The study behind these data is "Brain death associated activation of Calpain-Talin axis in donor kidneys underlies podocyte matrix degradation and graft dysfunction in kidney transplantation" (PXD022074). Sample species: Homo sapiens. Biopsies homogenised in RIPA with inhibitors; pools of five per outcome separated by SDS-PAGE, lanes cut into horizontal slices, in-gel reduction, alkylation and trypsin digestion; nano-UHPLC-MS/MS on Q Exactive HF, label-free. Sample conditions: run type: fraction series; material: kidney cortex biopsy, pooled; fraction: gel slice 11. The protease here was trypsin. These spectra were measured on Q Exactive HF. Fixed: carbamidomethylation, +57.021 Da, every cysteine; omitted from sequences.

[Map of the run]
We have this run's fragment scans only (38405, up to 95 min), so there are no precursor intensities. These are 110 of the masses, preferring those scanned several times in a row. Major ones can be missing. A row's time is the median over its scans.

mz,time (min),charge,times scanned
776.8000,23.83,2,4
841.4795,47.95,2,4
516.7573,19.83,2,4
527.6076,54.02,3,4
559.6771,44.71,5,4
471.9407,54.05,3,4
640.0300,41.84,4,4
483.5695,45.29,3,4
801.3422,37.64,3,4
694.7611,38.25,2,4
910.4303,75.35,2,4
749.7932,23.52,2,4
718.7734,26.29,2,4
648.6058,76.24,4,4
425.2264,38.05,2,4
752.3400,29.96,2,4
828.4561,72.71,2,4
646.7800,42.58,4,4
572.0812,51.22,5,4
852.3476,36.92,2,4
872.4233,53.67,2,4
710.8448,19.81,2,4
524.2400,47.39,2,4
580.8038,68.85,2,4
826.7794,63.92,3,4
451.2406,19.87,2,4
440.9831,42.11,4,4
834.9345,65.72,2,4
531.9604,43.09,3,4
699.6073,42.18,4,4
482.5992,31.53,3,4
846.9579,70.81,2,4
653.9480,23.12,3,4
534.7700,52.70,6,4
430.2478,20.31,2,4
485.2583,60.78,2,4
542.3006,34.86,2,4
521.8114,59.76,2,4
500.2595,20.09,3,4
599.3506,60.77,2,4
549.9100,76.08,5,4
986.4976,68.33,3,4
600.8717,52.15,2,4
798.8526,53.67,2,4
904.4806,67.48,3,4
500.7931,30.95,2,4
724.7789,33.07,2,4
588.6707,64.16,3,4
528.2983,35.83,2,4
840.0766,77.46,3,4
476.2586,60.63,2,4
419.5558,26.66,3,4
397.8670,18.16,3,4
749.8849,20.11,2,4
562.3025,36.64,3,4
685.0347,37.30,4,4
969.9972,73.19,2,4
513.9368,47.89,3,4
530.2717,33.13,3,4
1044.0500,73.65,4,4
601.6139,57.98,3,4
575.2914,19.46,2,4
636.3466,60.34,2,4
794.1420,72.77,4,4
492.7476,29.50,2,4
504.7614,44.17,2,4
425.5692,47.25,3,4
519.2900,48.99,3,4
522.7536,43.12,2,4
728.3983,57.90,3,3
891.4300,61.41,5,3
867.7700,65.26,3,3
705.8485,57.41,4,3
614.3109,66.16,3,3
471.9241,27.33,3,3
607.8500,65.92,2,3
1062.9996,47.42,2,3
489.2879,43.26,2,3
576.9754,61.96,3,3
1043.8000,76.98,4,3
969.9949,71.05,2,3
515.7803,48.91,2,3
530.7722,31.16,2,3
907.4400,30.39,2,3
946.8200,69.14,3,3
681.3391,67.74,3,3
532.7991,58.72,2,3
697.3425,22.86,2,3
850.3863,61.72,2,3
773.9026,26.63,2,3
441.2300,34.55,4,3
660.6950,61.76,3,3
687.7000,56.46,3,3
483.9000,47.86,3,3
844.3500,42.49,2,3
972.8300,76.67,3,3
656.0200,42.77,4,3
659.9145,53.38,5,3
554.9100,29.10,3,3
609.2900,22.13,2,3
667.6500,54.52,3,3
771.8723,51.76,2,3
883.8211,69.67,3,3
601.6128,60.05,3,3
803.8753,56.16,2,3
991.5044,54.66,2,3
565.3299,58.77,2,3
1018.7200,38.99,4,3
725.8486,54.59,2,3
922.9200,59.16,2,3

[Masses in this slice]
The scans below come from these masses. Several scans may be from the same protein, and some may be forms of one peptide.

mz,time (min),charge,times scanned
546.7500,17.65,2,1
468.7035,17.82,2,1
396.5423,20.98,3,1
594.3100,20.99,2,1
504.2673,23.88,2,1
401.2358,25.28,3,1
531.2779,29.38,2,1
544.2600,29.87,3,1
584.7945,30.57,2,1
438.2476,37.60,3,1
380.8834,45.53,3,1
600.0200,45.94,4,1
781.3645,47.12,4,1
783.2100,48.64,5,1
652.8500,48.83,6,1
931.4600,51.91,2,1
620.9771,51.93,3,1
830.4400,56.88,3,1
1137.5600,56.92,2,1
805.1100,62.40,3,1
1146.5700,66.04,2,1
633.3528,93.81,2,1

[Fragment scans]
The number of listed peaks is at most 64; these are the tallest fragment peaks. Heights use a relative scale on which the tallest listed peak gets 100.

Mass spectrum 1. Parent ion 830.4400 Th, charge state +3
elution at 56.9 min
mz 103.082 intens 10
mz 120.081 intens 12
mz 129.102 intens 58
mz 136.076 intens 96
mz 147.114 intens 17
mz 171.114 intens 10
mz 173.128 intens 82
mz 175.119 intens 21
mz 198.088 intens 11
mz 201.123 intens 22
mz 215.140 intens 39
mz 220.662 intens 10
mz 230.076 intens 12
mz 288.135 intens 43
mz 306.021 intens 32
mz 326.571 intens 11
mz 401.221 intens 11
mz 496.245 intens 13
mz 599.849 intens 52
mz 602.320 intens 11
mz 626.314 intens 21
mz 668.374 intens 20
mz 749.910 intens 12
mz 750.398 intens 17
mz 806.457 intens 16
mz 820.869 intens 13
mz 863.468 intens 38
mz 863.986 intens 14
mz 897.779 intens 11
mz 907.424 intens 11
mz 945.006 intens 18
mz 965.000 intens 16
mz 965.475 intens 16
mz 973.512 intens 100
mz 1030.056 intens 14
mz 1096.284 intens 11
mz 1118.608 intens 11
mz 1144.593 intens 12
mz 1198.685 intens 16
First choice: SLDNLGYNLYHPLGSELASIRR selected as M+1 - 90%
Marked peaks:
175.12,y1+
1198.69,y11+
599.85,y11++
668.37,y12++
749.91,y13++
806.46,y14++
863.47,y15++
945.01,y16++
973.51,y17++
1030.06,y18++
1144.59,y20++
201.12,b2+
965.00,y17-NH3++
173.13,a2+
171.11,internal-LG
230.08,internal-DN
136.08,immonium Y

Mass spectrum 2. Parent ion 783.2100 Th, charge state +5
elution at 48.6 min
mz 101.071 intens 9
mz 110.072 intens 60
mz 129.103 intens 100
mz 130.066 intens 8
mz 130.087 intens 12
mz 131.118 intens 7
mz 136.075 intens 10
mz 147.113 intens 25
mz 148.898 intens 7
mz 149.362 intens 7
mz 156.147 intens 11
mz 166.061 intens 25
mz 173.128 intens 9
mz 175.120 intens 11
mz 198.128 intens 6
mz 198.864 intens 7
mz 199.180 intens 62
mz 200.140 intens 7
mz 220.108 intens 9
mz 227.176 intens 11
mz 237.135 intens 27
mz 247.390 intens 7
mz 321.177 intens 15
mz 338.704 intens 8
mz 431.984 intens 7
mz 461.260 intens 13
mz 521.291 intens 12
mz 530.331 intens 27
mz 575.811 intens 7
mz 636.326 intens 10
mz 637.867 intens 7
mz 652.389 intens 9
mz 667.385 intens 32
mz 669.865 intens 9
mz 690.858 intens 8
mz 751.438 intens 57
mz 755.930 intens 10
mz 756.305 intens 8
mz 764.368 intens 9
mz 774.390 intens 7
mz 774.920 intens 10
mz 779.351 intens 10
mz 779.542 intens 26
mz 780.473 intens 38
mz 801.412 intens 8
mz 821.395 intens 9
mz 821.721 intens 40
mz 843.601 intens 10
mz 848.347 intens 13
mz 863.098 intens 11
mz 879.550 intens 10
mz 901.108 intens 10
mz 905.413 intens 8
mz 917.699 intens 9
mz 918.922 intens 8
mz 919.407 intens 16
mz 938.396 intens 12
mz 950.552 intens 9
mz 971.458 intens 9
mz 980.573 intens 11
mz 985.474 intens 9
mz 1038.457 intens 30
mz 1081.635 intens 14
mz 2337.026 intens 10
First choice: LIKDSVQHLQTLTQSGADQHEAWNQTTVIHLQAAK selected as M+2 - 55% or LIKDSVQHLQTLTQSGADQHEAWN(+0.98)QTTVIHLQAAK selected as M+1 - 15% or LIKDSVQHLQTLTQ(+0.98)SGADQHEAWNQTTVIHLQAAK selected as M+1 - 5% or LIKDSVQHLQ(+0.98)TLTQSGADQHEAWNQTTVIHLQAAK selected as M+1 - 5% or none of these - 20%
Marked peaks, taking the likeliest candidate:
147.11,y1+
530.33,y5+
667.39,y6+
780.47,y7+
879.55,y8+
980.57,y9+
1081.64,y10+
227.18,b2+
461.26,b8++
863.10,b23+++
901.11,b24+++
129.10,y1-H2O+
130.09,y1-NH3+
200.14,y2-H2O+
199.18,a2+
101.07,immonium Q
110.07,immonium H

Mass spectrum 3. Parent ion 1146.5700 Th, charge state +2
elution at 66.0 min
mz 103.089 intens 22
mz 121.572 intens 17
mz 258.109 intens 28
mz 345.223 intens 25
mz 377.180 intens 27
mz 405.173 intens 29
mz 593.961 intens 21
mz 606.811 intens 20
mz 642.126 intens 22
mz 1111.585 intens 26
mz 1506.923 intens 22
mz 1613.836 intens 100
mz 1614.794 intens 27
First choice: AADFLCPELYTTAWAHVAVR selected as M+1 - 90%
Marked peaks:
345.22,y3+
1111.59,y10+
1613.84,y14+
258.11,b3+
405.17,b4+
377.18,a4+

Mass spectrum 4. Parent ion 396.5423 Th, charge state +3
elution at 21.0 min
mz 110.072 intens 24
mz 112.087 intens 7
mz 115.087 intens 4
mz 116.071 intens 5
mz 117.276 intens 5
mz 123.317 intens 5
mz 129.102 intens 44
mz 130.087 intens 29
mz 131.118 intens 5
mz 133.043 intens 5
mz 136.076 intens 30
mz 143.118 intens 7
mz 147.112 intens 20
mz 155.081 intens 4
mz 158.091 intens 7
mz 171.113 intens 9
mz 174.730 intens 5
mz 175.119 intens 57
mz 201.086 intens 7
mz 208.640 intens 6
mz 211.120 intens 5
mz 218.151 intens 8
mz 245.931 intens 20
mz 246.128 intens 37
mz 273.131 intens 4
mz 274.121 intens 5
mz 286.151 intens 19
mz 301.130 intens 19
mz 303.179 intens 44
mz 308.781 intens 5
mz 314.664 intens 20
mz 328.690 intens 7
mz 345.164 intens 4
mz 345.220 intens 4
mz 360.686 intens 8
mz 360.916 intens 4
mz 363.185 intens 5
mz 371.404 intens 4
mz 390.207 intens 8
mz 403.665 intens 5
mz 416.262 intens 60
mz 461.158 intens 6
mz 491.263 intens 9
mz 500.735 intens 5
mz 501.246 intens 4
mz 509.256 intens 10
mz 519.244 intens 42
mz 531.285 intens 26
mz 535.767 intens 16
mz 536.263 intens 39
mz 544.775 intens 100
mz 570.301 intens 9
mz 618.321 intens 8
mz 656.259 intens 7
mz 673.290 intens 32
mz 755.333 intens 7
First choice: VARENSDLQR - 99%
Marked peaks:
175.12,y1+
303.18,y2+
416.26,y3+
531.29,y4+
618.32,y5+
509.26,y8++
544.78,y9++
171.11,b2+
570.30,b5+
158.09,y1-NH3+
286.15,y2-NH3+
535.77,y9-H2O++
536.26,y9-NH3++
755.33,b7-NH3+
143.12,a2+
112.09,immonium R-NH3

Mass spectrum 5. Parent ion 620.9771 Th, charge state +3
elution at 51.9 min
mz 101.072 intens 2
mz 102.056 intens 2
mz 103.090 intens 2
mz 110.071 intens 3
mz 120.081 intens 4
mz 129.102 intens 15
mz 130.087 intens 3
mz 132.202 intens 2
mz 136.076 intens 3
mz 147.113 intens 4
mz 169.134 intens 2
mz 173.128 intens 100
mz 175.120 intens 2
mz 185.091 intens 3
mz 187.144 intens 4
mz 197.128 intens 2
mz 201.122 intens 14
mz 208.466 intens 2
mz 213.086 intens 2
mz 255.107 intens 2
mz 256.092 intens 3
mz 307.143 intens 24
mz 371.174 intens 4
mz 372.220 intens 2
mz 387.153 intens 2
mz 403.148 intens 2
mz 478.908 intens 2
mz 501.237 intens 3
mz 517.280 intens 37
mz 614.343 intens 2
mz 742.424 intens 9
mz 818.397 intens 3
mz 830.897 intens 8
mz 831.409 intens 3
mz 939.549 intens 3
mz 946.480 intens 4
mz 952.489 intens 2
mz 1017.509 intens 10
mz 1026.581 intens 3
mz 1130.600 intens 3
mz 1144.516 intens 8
First choice: SLGSEEQIAKWDPLCK - 99%
Marked peaks:
147.11,y1+
307.14,y2+
517.28,y4+
946.48,y7+
1017.51,y8+
1130.60,y9+
830.90,y14++
201.12,b2+
129.10,y1-H2O+
130.09,y1-NH3+
173.13,a2+
185.09,internal-DP-CO
213.09,internal-DP
371.17,internal-PLC
387.15,internal-EEQ
403.15,internal-GSEE
101.07,immonium Q
102.06,immonium E

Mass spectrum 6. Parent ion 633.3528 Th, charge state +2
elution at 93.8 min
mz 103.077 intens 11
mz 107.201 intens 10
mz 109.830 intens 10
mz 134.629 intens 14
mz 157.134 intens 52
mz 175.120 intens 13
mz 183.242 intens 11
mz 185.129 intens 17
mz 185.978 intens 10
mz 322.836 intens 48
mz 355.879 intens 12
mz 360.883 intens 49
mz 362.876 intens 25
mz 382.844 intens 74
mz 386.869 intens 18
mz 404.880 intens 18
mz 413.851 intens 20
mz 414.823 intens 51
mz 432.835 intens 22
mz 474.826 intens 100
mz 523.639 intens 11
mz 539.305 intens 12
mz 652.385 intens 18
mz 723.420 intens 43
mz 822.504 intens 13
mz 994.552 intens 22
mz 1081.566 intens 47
First choice: ALSGDVALNIHR - 99%
Marked peaks:
175.12,y1+
539.31,y4+
652.39,y5+
723.42,y6+
822.50,y7+
994.55,y9+
1081.57,y10+
185.13,b2+
157.13,a2+

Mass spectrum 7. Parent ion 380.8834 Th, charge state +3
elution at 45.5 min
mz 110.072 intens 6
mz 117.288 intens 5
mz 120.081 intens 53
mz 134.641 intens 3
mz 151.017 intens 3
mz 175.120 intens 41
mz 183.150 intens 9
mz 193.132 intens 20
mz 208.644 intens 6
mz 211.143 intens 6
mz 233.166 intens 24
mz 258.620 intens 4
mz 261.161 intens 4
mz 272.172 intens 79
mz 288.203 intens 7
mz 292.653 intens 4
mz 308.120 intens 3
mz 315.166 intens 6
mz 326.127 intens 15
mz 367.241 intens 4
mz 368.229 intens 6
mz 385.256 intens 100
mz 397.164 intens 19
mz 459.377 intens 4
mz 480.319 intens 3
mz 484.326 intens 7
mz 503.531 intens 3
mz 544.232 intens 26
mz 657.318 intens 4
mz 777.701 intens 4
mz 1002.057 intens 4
First choice: GMHAFIVPIR - 99%
Marked peaks:
175.12,y1+
288.20,y2+
385.26,y3+
193.13,y3++
484.33,y4+
326.13,b3+
397.16,b4+
544.23,b5+
657.32,b6+
368.23,y3-NH3+
308.12,b3-H2O+
183.15,internal-PI-CO
211.14,internal-PI
233.17,internal-FI-CO
261.16,internal-FI
110.07,immonium H
120.08,immonium F

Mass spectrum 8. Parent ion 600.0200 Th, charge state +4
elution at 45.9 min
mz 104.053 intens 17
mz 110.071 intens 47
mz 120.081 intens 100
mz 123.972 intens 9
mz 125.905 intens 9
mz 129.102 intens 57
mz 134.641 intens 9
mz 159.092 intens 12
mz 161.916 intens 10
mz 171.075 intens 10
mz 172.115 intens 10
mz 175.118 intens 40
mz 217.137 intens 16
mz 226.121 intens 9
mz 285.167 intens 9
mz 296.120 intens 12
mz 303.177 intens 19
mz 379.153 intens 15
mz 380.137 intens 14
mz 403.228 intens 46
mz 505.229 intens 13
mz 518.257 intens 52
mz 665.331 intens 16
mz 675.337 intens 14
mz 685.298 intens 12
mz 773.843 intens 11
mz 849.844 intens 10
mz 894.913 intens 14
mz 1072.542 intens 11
First choice: QMHPDIESERYMQSFDVER - 90%
Marked peaks:
175.12,y1+
403.23,y3+
518.26,y4+
665.33,y5+
773.84,y12++
894.91,y14++
379.15,b3-H2O+
380.14,b3-NH3+
296.12,b5-H2O++
685.30,b11-NH3++
104.05,immonium M
110.07,immonium H
120.08,immonium F

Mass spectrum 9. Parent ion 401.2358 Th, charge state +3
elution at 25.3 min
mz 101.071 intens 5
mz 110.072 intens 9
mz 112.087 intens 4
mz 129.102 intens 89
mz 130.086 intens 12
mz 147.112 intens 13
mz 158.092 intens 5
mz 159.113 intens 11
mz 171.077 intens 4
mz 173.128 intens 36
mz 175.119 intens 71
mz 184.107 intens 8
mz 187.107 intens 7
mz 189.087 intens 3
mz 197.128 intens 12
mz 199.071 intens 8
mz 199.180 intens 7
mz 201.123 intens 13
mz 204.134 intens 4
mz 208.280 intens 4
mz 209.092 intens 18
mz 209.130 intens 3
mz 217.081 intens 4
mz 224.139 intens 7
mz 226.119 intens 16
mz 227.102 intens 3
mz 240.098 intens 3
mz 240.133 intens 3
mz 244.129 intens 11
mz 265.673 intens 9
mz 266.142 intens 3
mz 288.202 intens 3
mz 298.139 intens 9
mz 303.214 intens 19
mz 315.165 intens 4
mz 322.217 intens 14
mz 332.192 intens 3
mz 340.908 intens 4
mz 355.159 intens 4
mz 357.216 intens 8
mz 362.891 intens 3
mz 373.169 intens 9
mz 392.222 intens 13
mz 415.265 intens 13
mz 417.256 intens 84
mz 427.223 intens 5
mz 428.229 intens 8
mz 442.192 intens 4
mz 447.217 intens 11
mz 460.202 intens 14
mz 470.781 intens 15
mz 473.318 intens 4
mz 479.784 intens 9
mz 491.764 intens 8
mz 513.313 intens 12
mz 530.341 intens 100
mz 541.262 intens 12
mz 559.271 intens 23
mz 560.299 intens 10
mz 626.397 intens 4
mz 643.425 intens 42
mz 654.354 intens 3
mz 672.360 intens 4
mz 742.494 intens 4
First choice: DKESVLLNKR - 99%
Marked peaks:
175.12,y1+
303.21,y2+
417.26,y3+
209.13,y3++
530.34,y4+
265.67,y4++
643.43,y5+
322.22,y5++
742.49,y6+
415.27,y7++
479.78,y8++
362.89,y9+++
244.13,b2+
373.17,b3+
460.20,b4+
559.27,b5+
672.36,b6+
158.09,y1-NH3+
513.31,y4-NH3+
626.40,y5-NH3+
470.78,y8-H2O++
226.12,b2-H2O+
227.10,b2-NH3+
355.16,b3-H2O+
442.19,b4-H2O+
541.26,b5-H2O+
159.11,internal-SV-CO
187.11,internal-SV
189.09,internal-ES-CO
199.07,internal-ES-H2O
217.08,internal-ES
112.09,immonium R-NH3

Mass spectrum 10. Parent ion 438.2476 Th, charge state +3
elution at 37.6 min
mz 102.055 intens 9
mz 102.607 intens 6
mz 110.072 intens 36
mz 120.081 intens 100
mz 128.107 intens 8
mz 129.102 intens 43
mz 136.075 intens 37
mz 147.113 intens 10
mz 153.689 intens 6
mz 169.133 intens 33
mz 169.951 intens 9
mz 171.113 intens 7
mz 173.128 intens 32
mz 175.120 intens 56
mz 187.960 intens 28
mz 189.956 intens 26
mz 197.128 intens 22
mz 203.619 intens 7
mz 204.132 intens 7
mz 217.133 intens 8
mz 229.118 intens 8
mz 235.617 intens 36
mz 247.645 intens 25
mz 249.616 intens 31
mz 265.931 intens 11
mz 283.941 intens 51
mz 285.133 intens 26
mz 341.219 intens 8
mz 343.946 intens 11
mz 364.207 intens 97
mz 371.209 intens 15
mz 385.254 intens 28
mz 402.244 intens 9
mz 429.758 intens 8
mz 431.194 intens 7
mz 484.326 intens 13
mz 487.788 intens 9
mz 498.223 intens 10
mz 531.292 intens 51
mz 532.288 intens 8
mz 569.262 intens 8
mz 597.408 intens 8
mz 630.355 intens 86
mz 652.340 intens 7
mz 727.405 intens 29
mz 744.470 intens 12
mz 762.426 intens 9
Relative to scan 7, the neutral mass is about 172.09 Da heavier. Shared peaks include scan 7's y1+, y3+ and y4+. Shifted by that mass: that scan's b3+ to 498.22 (b4+ here), b4+ to 569.26 (b5+ here).
First choice: RGM(+15.99)HAFIVPIR - 99%
Marked peaks:
175.12,y1+
385.25,y3+
484.33,y4+
597.41,y5+
744.47,y6+
498.22,b4+
249.62,b4++
569.26,b5+
285.13,b5++
110.07,immonium H
120.08,immonium F

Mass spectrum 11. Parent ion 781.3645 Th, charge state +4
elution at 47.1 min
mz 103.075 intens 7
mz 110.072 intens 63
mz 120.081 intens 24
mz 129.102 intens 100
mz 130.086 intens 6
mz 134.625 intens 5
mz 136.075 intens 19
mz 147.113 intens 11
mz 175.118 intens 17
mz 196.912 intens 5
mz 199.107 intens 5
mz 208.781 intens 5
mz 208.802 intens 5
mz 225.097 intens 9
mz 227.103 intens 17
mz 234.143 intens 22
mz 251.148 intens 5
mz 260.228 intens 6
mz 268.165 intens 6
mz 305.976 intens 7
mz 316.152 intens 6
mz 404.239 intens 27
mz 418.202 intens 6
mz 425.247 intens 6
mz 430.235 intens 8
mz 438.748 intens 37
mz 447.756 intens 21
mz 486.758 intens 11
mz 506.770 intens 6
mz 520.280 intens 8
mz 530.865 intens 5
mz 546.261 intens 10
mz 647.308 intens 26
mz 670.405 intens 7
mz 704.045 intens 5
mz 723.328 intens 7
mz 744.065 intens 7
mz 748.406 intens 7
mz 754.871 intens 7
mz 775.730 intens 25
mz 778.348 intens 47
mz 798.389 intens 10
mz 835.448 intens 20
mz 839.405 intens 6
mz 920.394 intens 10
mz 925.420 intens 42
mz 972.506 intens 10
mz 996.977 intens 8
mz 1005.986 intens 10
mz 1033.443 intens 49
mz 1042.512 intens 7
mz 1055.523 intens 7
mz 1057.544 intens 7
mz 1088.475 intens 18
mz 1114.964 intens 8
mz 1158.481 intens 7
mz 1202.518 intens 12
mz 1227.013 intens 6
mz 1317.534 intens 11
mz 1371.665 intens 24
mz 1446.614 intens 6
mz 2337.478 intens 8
First choice: KVESIIHSYPEFSCKDNYFMTQNER - 99%
Marked peaks:
175.12,y1+
418.20,y3+
546.26,y4+
647.31,y5+
778.35,y6+
925.42,y7+
1088.48,y8+
1202.52,y9+
1317.53,y10+
723.33,y11++
920.39,y14++
1033.44,y16++
1114.96,y17++
1158.48,y18++
1227.01,y19++
670.41,b6+
404.24,b7++
447.76,b8++
839.41,b14++
438.75,b8-H2O++
520.28,b9-H2O++
199.11,internal-PE-CO
225.10,internal-HS
227.10,internal-PE
251.15,internal-IH
110.07,immonium H
120.08,immonium F
136.08,immonium Y

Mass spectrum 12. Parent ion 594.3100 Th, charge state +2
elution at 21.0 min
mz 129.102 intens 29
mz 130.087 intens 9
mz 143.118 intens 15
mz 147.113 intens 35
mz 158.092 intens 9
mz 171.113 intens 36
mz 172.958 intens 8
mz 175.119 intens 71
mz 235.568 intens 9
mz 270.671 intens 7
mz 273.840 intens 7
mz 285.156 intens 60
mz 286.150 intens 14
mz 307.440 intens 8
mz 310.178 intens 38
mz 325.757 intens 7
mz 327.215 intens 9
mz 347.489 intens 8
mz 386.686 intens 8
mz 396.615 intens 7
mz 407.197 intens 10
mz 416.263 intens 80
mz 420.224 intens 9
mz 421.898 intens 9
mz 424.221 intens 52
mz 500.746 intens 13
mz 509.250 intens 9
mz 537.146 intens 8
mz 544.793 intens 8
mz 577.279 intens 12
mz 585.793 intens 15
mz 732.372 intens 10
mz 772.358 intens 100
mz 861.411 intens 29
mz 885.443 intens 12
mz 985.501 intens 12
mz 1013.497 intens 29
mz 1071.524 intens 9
Same neutral mass as scan 4, at another charge and at about the same time. Recurring here: scan 4's b2+, y1+, y3+ and y8++.
First choice: VARENSDLQR - 99%
Marked peaks:
175.12,y1+
416.26,y3+
732.37,y6+
861.41,y7+
509.25,y8++
171.11,b2+
327.22,b3+
772.36,b7+
386.69,b7++
885.44,b8+
1013.50,b9+
158.09,y1-NH3+
286.15,y2-NH3+
500.75,y8-NH3++
1071.52,y9-NH3+
143.12,a2+
985.50,a9+
585.79,precursor-NH3++

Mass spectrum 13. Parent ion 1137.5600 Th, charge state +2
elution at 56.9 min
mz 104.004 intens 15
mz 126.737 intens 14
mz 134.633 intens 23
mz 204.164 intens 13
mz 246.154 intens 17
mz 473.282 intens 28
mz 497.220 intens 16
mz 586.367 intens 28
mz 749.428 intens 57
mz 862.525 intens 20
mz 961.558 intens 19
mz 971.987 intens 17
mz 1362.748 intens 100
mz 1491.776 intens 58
First choice: LSASCTYEGENTVLYLQVAR - 90%
Marked peaks:
246.15,y2+
473.28,y4+
586.37,y5+
749.43,y6+
1362.75,y12+
1491.78,y13+

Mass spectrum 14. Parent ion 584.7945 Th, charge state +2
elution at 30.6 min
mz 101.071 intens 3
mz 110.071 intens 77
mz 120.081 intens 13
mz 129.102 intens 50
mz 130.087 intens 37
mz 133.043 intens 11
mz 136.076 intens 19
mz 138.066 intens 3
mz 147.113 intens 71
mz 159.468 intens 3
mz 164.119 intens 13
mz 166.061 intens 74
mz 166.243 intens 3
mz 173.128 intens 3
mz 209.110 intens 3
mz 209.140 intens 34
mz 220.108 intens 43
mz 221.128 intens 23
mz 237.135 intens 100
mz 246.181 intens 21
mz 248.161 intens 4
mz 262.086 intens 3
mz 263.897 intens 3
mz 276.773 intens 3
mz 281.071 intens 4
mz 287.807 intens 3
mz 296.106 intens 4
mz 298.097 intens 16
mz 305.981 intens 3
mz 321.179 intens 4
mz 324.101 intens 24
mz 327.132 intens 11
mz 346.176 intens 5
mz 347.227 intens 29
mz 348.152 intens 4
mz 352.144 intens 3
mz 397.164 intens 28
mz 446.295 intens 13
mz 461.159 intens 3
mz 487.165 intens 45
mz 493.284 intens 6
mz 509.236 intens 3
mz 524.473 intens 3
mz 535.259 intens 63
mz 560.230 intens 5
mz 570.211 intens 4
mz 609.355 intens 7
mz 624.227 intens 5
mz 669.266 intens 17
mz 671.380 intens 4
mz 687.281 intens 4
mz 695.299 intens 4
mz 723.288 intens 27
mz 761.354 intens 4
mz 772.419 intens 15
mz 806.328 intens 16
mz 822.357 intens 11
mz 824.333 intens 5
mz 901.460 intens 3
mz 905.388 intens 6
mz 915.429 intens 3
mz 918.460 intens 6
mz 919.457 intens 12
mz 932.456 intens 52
First choice: VHCYYVTVK - 99%
Marked peaks:
147.11,y1+
246.18,y2+
347.23,y3+
446.30,y4+
609.36,y5+
772.42,y6+
932.46,y7+
535.26,y8++
237.14,b2+
397.16,b3+
560.23,b4+
723.29,b5+
822.36,b6+
129.10,y1-H2O+
130.09,y1-NH3+
915.43,y7-NH3+
905.39,b7-H2O+
209.14,a2+
695.30,a5+
296.11,internal-CY-CO
298.10,internal-HC
324.10,internal-CY
327.13,internal-YY
461.16,internal-HCY
487.17,internal-CYY
110.07,immonium H
133.04,immonium C(cam)
136.08,immonium Y

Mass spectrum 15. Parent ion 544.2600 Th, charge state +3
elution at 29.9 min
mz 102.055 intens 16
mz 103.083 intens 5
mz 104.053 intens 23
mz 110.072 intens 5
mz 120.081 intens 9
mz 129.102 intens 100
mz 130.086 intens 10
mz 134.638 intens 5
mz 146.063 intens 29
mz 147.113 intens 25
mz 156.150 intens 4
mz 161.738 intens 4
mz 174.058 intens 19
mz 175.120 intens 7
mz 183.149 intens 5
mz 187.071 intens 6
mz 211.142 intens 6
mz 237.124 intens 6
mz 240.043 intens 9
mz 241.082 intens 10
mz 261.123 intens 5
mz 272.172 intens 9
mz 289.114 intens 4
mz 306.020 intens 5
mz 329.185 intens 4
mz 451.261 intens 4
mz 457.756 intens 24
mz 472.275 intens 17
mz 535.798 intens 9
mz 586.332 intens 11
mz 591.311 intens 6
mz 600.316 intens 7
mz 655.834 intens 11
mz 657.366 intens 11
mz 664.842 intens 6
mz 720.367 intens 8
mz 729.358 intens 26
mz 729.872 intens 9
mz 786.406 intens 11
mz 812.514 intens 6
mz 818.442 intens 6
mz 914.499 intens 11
First choice: (+42.01)-MEEEGVKEAGEKPR - 90%
Marked peaks:
175.12,y1+
272.17,y2+
586.33,y5+
657.37,y6+
329.19,y6++
786.41,y7+
914.50,y8+
457.76,y8++
535.80,y10++
600.32,y11++
664.84,y12++
729.36,y13++
174.06,b1+
591.31,y11-H2O++
655.83,y12-H2O++
720.37,y13-H2O++
146.06,a1+
187.07,internal-EG
102.06,immonium E
104.05,immonium M

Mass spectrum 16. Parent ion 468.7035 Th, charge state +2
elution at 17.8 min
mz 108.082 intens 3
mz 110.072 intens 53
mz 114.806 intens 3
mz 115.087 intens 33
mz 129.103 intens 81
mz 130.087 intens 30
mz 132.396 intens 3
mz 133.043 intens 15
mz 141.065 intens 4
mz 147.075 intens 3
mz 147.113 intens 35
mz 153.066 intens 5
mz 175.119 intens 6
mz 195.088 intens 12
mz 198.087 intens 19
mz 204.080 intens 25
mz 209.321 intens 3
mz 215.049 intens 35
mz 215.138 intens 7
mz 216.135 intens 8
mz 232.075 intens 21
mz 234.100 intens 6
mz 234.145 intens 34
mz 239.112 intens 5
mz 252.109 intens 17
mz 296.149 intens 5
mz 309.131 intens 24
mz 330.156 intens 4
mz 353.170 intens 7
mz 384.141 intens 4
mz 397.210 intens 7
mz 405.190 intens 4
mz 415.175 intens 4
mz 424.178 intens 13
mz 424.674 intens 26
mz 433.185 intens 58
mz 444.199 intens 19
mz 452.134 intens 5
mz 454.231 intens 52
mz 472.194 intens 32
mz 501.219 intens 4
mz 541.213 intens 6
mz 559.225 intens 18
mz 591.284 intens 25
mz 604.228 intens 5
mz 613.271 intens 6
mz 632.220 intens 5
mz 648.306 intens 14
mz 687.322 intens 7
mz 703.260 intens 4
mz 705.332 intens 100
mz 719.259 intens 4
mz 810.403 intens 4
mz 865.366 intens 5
First choice: ACGGHGYSK - 99%
Marked peaks:
147.11,y1+
234.15,y2+
397.21,y3+
454.23,y4+
591.28,y5+
296.15,y5++
648.31,y6+
705.33,y7+
353.17,y7++
865.37,y8+
433.19,y8++
232.08,b2+
703.26,b7+
129.10,y1-H2O+
130.09,y1-NH3+
216.14,y2-H2O+
687.32,y7-H2O+
424.18,y8-H2O++
424.67,y8-NH3++
204.08,a2+
195.09,internal-GH
252.11,internal-GGH
309.13,internal-GGHG
415.18,internal-GHGY
110.07,immonium H
133.04,immonium C(cam)

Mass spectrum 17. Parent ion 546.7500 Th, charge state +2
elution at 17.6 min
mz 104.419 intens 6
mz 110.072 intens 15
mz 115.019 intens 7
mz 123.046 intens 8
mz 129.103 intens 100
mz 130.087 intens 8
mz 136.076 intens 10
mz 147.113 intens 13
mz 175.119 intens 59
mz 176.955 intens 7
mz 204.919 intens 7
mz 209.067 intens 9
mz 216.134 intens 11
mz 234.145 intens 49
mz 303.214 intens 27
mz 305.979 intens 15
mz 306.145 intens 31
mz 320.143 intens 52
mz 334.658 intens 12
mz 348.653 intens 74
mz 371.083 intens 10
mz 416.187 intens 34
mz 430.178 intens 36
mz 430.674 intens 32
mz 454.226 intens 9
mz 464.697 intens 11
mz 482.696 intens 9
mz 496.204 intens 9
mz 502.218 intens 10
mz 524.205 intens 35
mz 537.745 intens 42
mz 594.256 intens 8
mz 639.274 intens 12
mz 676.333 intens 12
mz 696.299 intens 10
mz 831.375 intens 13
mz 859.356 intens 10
First choice: RACGGHGYSK - 45% or none of these - 55%
Marked peaks:
147.11,y1+
234.15,y2+
454.23,y4+
502.22,b5+
639.27,b6+
320.14,b6++
696.30,b7+
348.65,b7++
859.36,b8+
430.18,b8++
129.10,y1-H2O+
130.09,y1-NH3+
216.13,y2-H2O+
464.70,b9-H2O++
537.75,precursor-H2O++
110.07,immonium H
136.08,immonium Y

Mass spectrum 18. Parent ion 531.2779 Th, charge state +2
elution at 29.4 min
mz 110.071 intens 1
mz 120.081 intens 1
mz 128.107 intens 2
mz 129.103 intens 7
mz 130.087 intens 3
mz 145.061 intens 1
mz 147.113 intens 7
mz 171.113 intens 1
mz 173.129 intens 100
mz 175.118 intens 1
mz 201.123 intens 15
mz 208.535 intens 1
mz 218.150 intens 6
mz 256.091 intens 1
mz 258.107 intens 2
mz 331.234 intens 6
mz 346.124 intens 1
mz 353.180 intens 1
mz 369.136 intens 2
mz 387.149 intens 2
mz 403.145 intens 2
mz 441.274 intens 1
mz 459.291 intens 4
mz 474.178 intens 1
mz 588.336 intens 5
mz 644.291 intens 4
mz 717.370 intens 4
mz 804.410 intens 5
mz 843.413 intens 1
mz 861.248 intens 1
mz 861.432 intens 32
Compared with scan 5, this peptide measures about 799.37 Da lighter. Recurring here: that scan's b2+ and y1+. Moved by the same mass: scan 5's y9+ to 331.23 (y3+ here).
First choice: SLGSEEQIAK - 99%
Marked peaks:
147.11,y1+
218.15,y2+
331.23,y3+
459.29,y4+
588.34,y5+
717.37,y6+
804.41,y7+
861.43,y8+
201.12,b2+
129.10,y1-H2O+
130.09,y1-NH3+
843.41,y8-H2O+
173.13,a2+
145.06,internal-GS
171.11,internal-LG
258.11,internal-EQ
346.12,internal-SEE
387.15,internal-EEQ
403.15,internal-GSEE

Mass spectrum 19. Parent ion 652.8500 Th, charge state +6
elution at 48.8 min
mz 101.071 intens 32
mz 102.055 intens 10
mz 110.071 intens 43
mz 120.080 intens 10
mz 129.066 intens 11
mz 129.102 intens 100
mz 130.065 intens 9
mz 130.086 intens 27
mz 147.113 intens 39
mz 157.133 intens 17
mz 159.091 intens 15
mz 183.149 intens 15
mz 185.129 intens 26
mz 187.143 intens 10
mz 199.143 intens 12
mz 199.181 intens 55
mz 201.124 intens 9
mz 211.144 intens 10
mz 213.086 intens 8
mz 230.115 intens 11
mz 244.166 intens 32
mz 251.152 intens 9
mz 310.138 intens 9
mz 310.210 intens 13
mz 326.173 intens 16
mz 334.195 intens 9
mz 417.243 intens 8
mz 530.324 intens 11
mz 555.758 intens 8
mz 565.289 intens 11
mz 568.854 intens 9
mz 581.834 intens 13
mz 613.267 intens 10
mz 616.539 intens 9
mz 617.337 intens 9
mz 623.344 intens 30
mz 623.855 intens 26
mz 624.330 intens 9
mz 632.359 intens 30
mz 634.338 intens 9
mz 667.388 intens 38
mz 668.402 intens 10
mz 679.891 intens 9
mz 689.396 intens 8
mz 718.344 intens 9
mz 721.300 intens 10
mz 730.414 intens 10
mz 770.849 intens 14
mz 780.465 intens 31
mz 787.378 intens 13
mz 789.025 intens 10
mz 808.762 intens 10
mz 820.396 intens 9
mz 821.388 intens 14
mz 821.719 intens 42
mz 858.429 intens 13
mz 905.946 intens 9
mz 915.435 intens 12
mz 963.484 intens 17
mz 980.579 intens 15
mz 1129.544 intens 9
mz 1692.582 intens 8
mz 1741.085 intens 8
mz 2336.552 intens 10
First choice: LIKDSVQHLQTLTQSGADQHEAWNQTTVIHLQAAK selected as M+2 - 50% or LIKDSVQHLQTLTQSGADQHEAWN(+0.98)QTTVIHLQAAK selected as M+1 - 5% or none of these - 45%
Marked peaks, taking the likeliest candidate:
147.11,y1+
417.24,y4+
530.32,y5+
667.39,y6+
334.20,y6++
780.47,y7+
980.58,y9+
581.83,b10++
632.36,b11++
129.10,y1-H2O+
130.09,y1-NH3+
201.12,y2-NH3+
623.34,b11-H2O++
623.86,b11-NH3++
679.89,b12-H2O++
730.41,b13-H2O++
199.18,a2+
101.07,immonium Q
102.06,immonium E
110.07,immonium H
159.09,immonium W

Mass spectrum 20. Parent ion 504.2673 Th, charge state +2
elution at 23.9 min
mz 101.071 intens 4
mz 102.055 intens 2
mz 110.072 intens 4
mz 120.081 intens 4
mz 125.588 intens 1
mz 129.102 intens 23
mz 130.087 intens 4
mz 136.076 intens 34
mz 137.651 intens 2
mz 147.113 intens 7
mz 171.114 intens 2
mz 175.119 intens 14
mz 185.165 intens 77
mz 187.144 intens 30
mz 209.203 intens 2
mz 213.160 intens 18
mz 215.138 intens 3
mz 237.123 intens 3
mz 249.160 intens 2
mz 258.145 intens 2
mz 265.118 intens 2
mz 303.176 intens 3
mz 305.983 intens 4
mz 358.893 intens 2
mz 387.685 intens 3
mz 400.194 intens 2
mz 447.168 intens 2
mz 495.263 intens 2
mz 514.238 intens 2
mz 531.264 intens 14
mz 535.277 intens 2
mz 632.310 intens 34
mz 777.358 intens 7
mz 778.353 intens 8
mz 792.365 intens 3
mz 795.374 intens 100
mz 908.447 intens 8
First choice: VIYTNNQR - 99%
Marked peaks:
175.12,y1+
303.18,y2+
531.26,y4+
632.31,y5+
795.37,y6+
908.45,y7+
213.16,b2+
400.19,y3-NH3+
514.24,y4-NH3+
777.36,y6-H2O+
778.35,y6-NH3+
185.17,a2+
495.26,precursor-H2O++
237.12,internal-YT-CO
265.12,internal-YT
101.07,immonium Q
136.08,immonium Y

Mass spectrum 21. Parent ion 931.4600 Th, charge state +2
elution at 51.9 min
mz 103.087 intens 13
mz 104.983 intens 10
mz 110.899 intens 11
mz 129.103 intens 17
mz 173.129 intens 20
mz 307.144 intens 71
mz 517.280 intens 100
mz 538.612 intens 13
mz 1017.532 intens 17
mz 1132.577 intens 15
First choice: SLGSEEQIAKWDPLCK selected as M+1 - 55% or none of these - 45%
Marked peaks:
307.14,y2+
517.28,y4+
1017.53,y8+
129.10,y1-H2O+
173.13,a2+

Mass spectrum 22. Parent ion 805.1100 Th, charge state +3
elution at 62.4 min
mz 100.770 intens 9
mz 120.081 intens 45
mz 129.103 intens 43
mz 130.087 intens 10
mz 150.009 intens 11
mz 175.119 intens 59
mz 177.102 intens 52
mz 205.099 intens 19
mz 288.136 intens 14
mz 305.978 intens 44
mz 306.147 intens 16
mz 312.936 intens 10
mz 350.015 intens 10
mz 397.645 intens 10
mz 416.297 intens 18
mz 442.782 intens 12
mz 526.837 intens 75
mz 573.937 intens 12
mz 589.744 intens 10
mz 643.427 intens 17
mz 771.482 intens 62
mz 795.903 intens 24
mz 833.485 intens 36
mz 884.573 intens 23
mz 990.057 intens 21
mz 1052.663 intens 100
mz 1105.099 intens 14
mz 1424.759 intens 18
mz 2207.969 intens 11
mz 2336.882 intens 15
First choice: GFTEALEKLENEPAIQQVLKR - 99%
Marked peaks:
175.12,y1+
416.30,y3+
643.43,y5+
771.48,y6+
884.57,y7+
442.78,y7++
1052.66,y9+
526.84,y9++
1424.76,y12+
833.49,y14++
990.06,y17++
1105.10,y19++
205.10,b2+
306.15,b3+
288.14,b3-H2O+
177.10,a2+
120.08,immonium F

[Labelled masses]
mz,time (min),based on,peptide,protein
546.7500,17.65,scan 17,RACGGHGYSK (only a guess),"ACOX2, if the peptide is right"
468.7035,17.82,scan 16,ACGGHGYSK,ACOX2
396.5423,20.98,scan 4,VARENSDLQR,PLVAP
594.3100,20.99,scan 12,VARENSDLQR,PLVAP
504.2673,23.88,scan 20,VIYTNNQR,PLVAP
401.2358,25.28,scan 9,DKESVLLNKR,PLVAP
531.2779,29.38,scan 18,SLGSEEQIAK,ACOX2
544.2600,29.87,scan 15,(+42.01)-MEEEGVKEAGEKPR,PLEKHO2
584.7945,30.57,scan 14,VHCYYVTVK,ACOX2
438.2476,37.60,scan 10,RGM(+15.99)HAFIVPIR,ACOX2
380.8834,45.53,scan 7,GMHAFIVPIR,ACOX2
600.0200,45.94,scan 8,QMHPDIESERYMQSFDVER,ACOX2
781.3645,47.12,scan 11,KVESIIHSYPEFSCKDNYFMTQNER,ACOX2
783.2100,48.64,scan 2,LIKDSVQHLQTLTQSGADQHEAWNQTTVIHLQAAK selected as M+2 (uncertain),"ACOX2, if the peptide is right"
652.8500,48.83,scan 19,LIKDSVQHLQTLTQSGADQHEAWNQTTVIHLQAAK selected as M+2 (only a guess),"ACOX2, if the peptide is right"
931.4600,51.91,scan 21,SLGSEEQIAKWDPLCK selected as M+1 (uncertain),"ACOX2, if the peptide is right"
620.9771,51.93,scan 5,SLGSEEQIAKWDPLCK,ACOX2
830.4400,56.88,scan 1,SLDNLGYNLYHPLGSELASIRR selected as M+1,PLVAP
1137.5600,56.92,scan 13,LSASCTYEGENTVLYLQVAR,ACOX2
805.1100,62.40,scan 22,GFTEALEKLENEPAIQQVLKR,ACOX2
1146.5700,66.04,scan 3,AADFLCPELYTTAWAHVAVR selected as M+1,ACOX2
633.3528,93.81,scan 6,ALSGDVALNIHR,ACOX2

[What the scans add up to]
- Scans 1, 4, 9, 12 and 20: 4 peptides of Plasmalemma vesicle-associated protein (PLVAP, Q9BX97). These scans cover residues 124-131, 182-191, 249-270 and 297-306 of its 442 residues.
- Scans 3, 5, 6, 7, 8, 10, 11, 13, 14, 16, 18 and 22: 12 peptides of Peroxisomal acyl-coenzyme A oxidase 2 (ACOX2, Q99424). These scans cover residues 17-35, 52-76, 109-120, 128-143, 215-225, 411-419, 430-449, 490-509 and 545-574 of its 681 residues. Scans 2, 17, 19 and 21 may belong here too.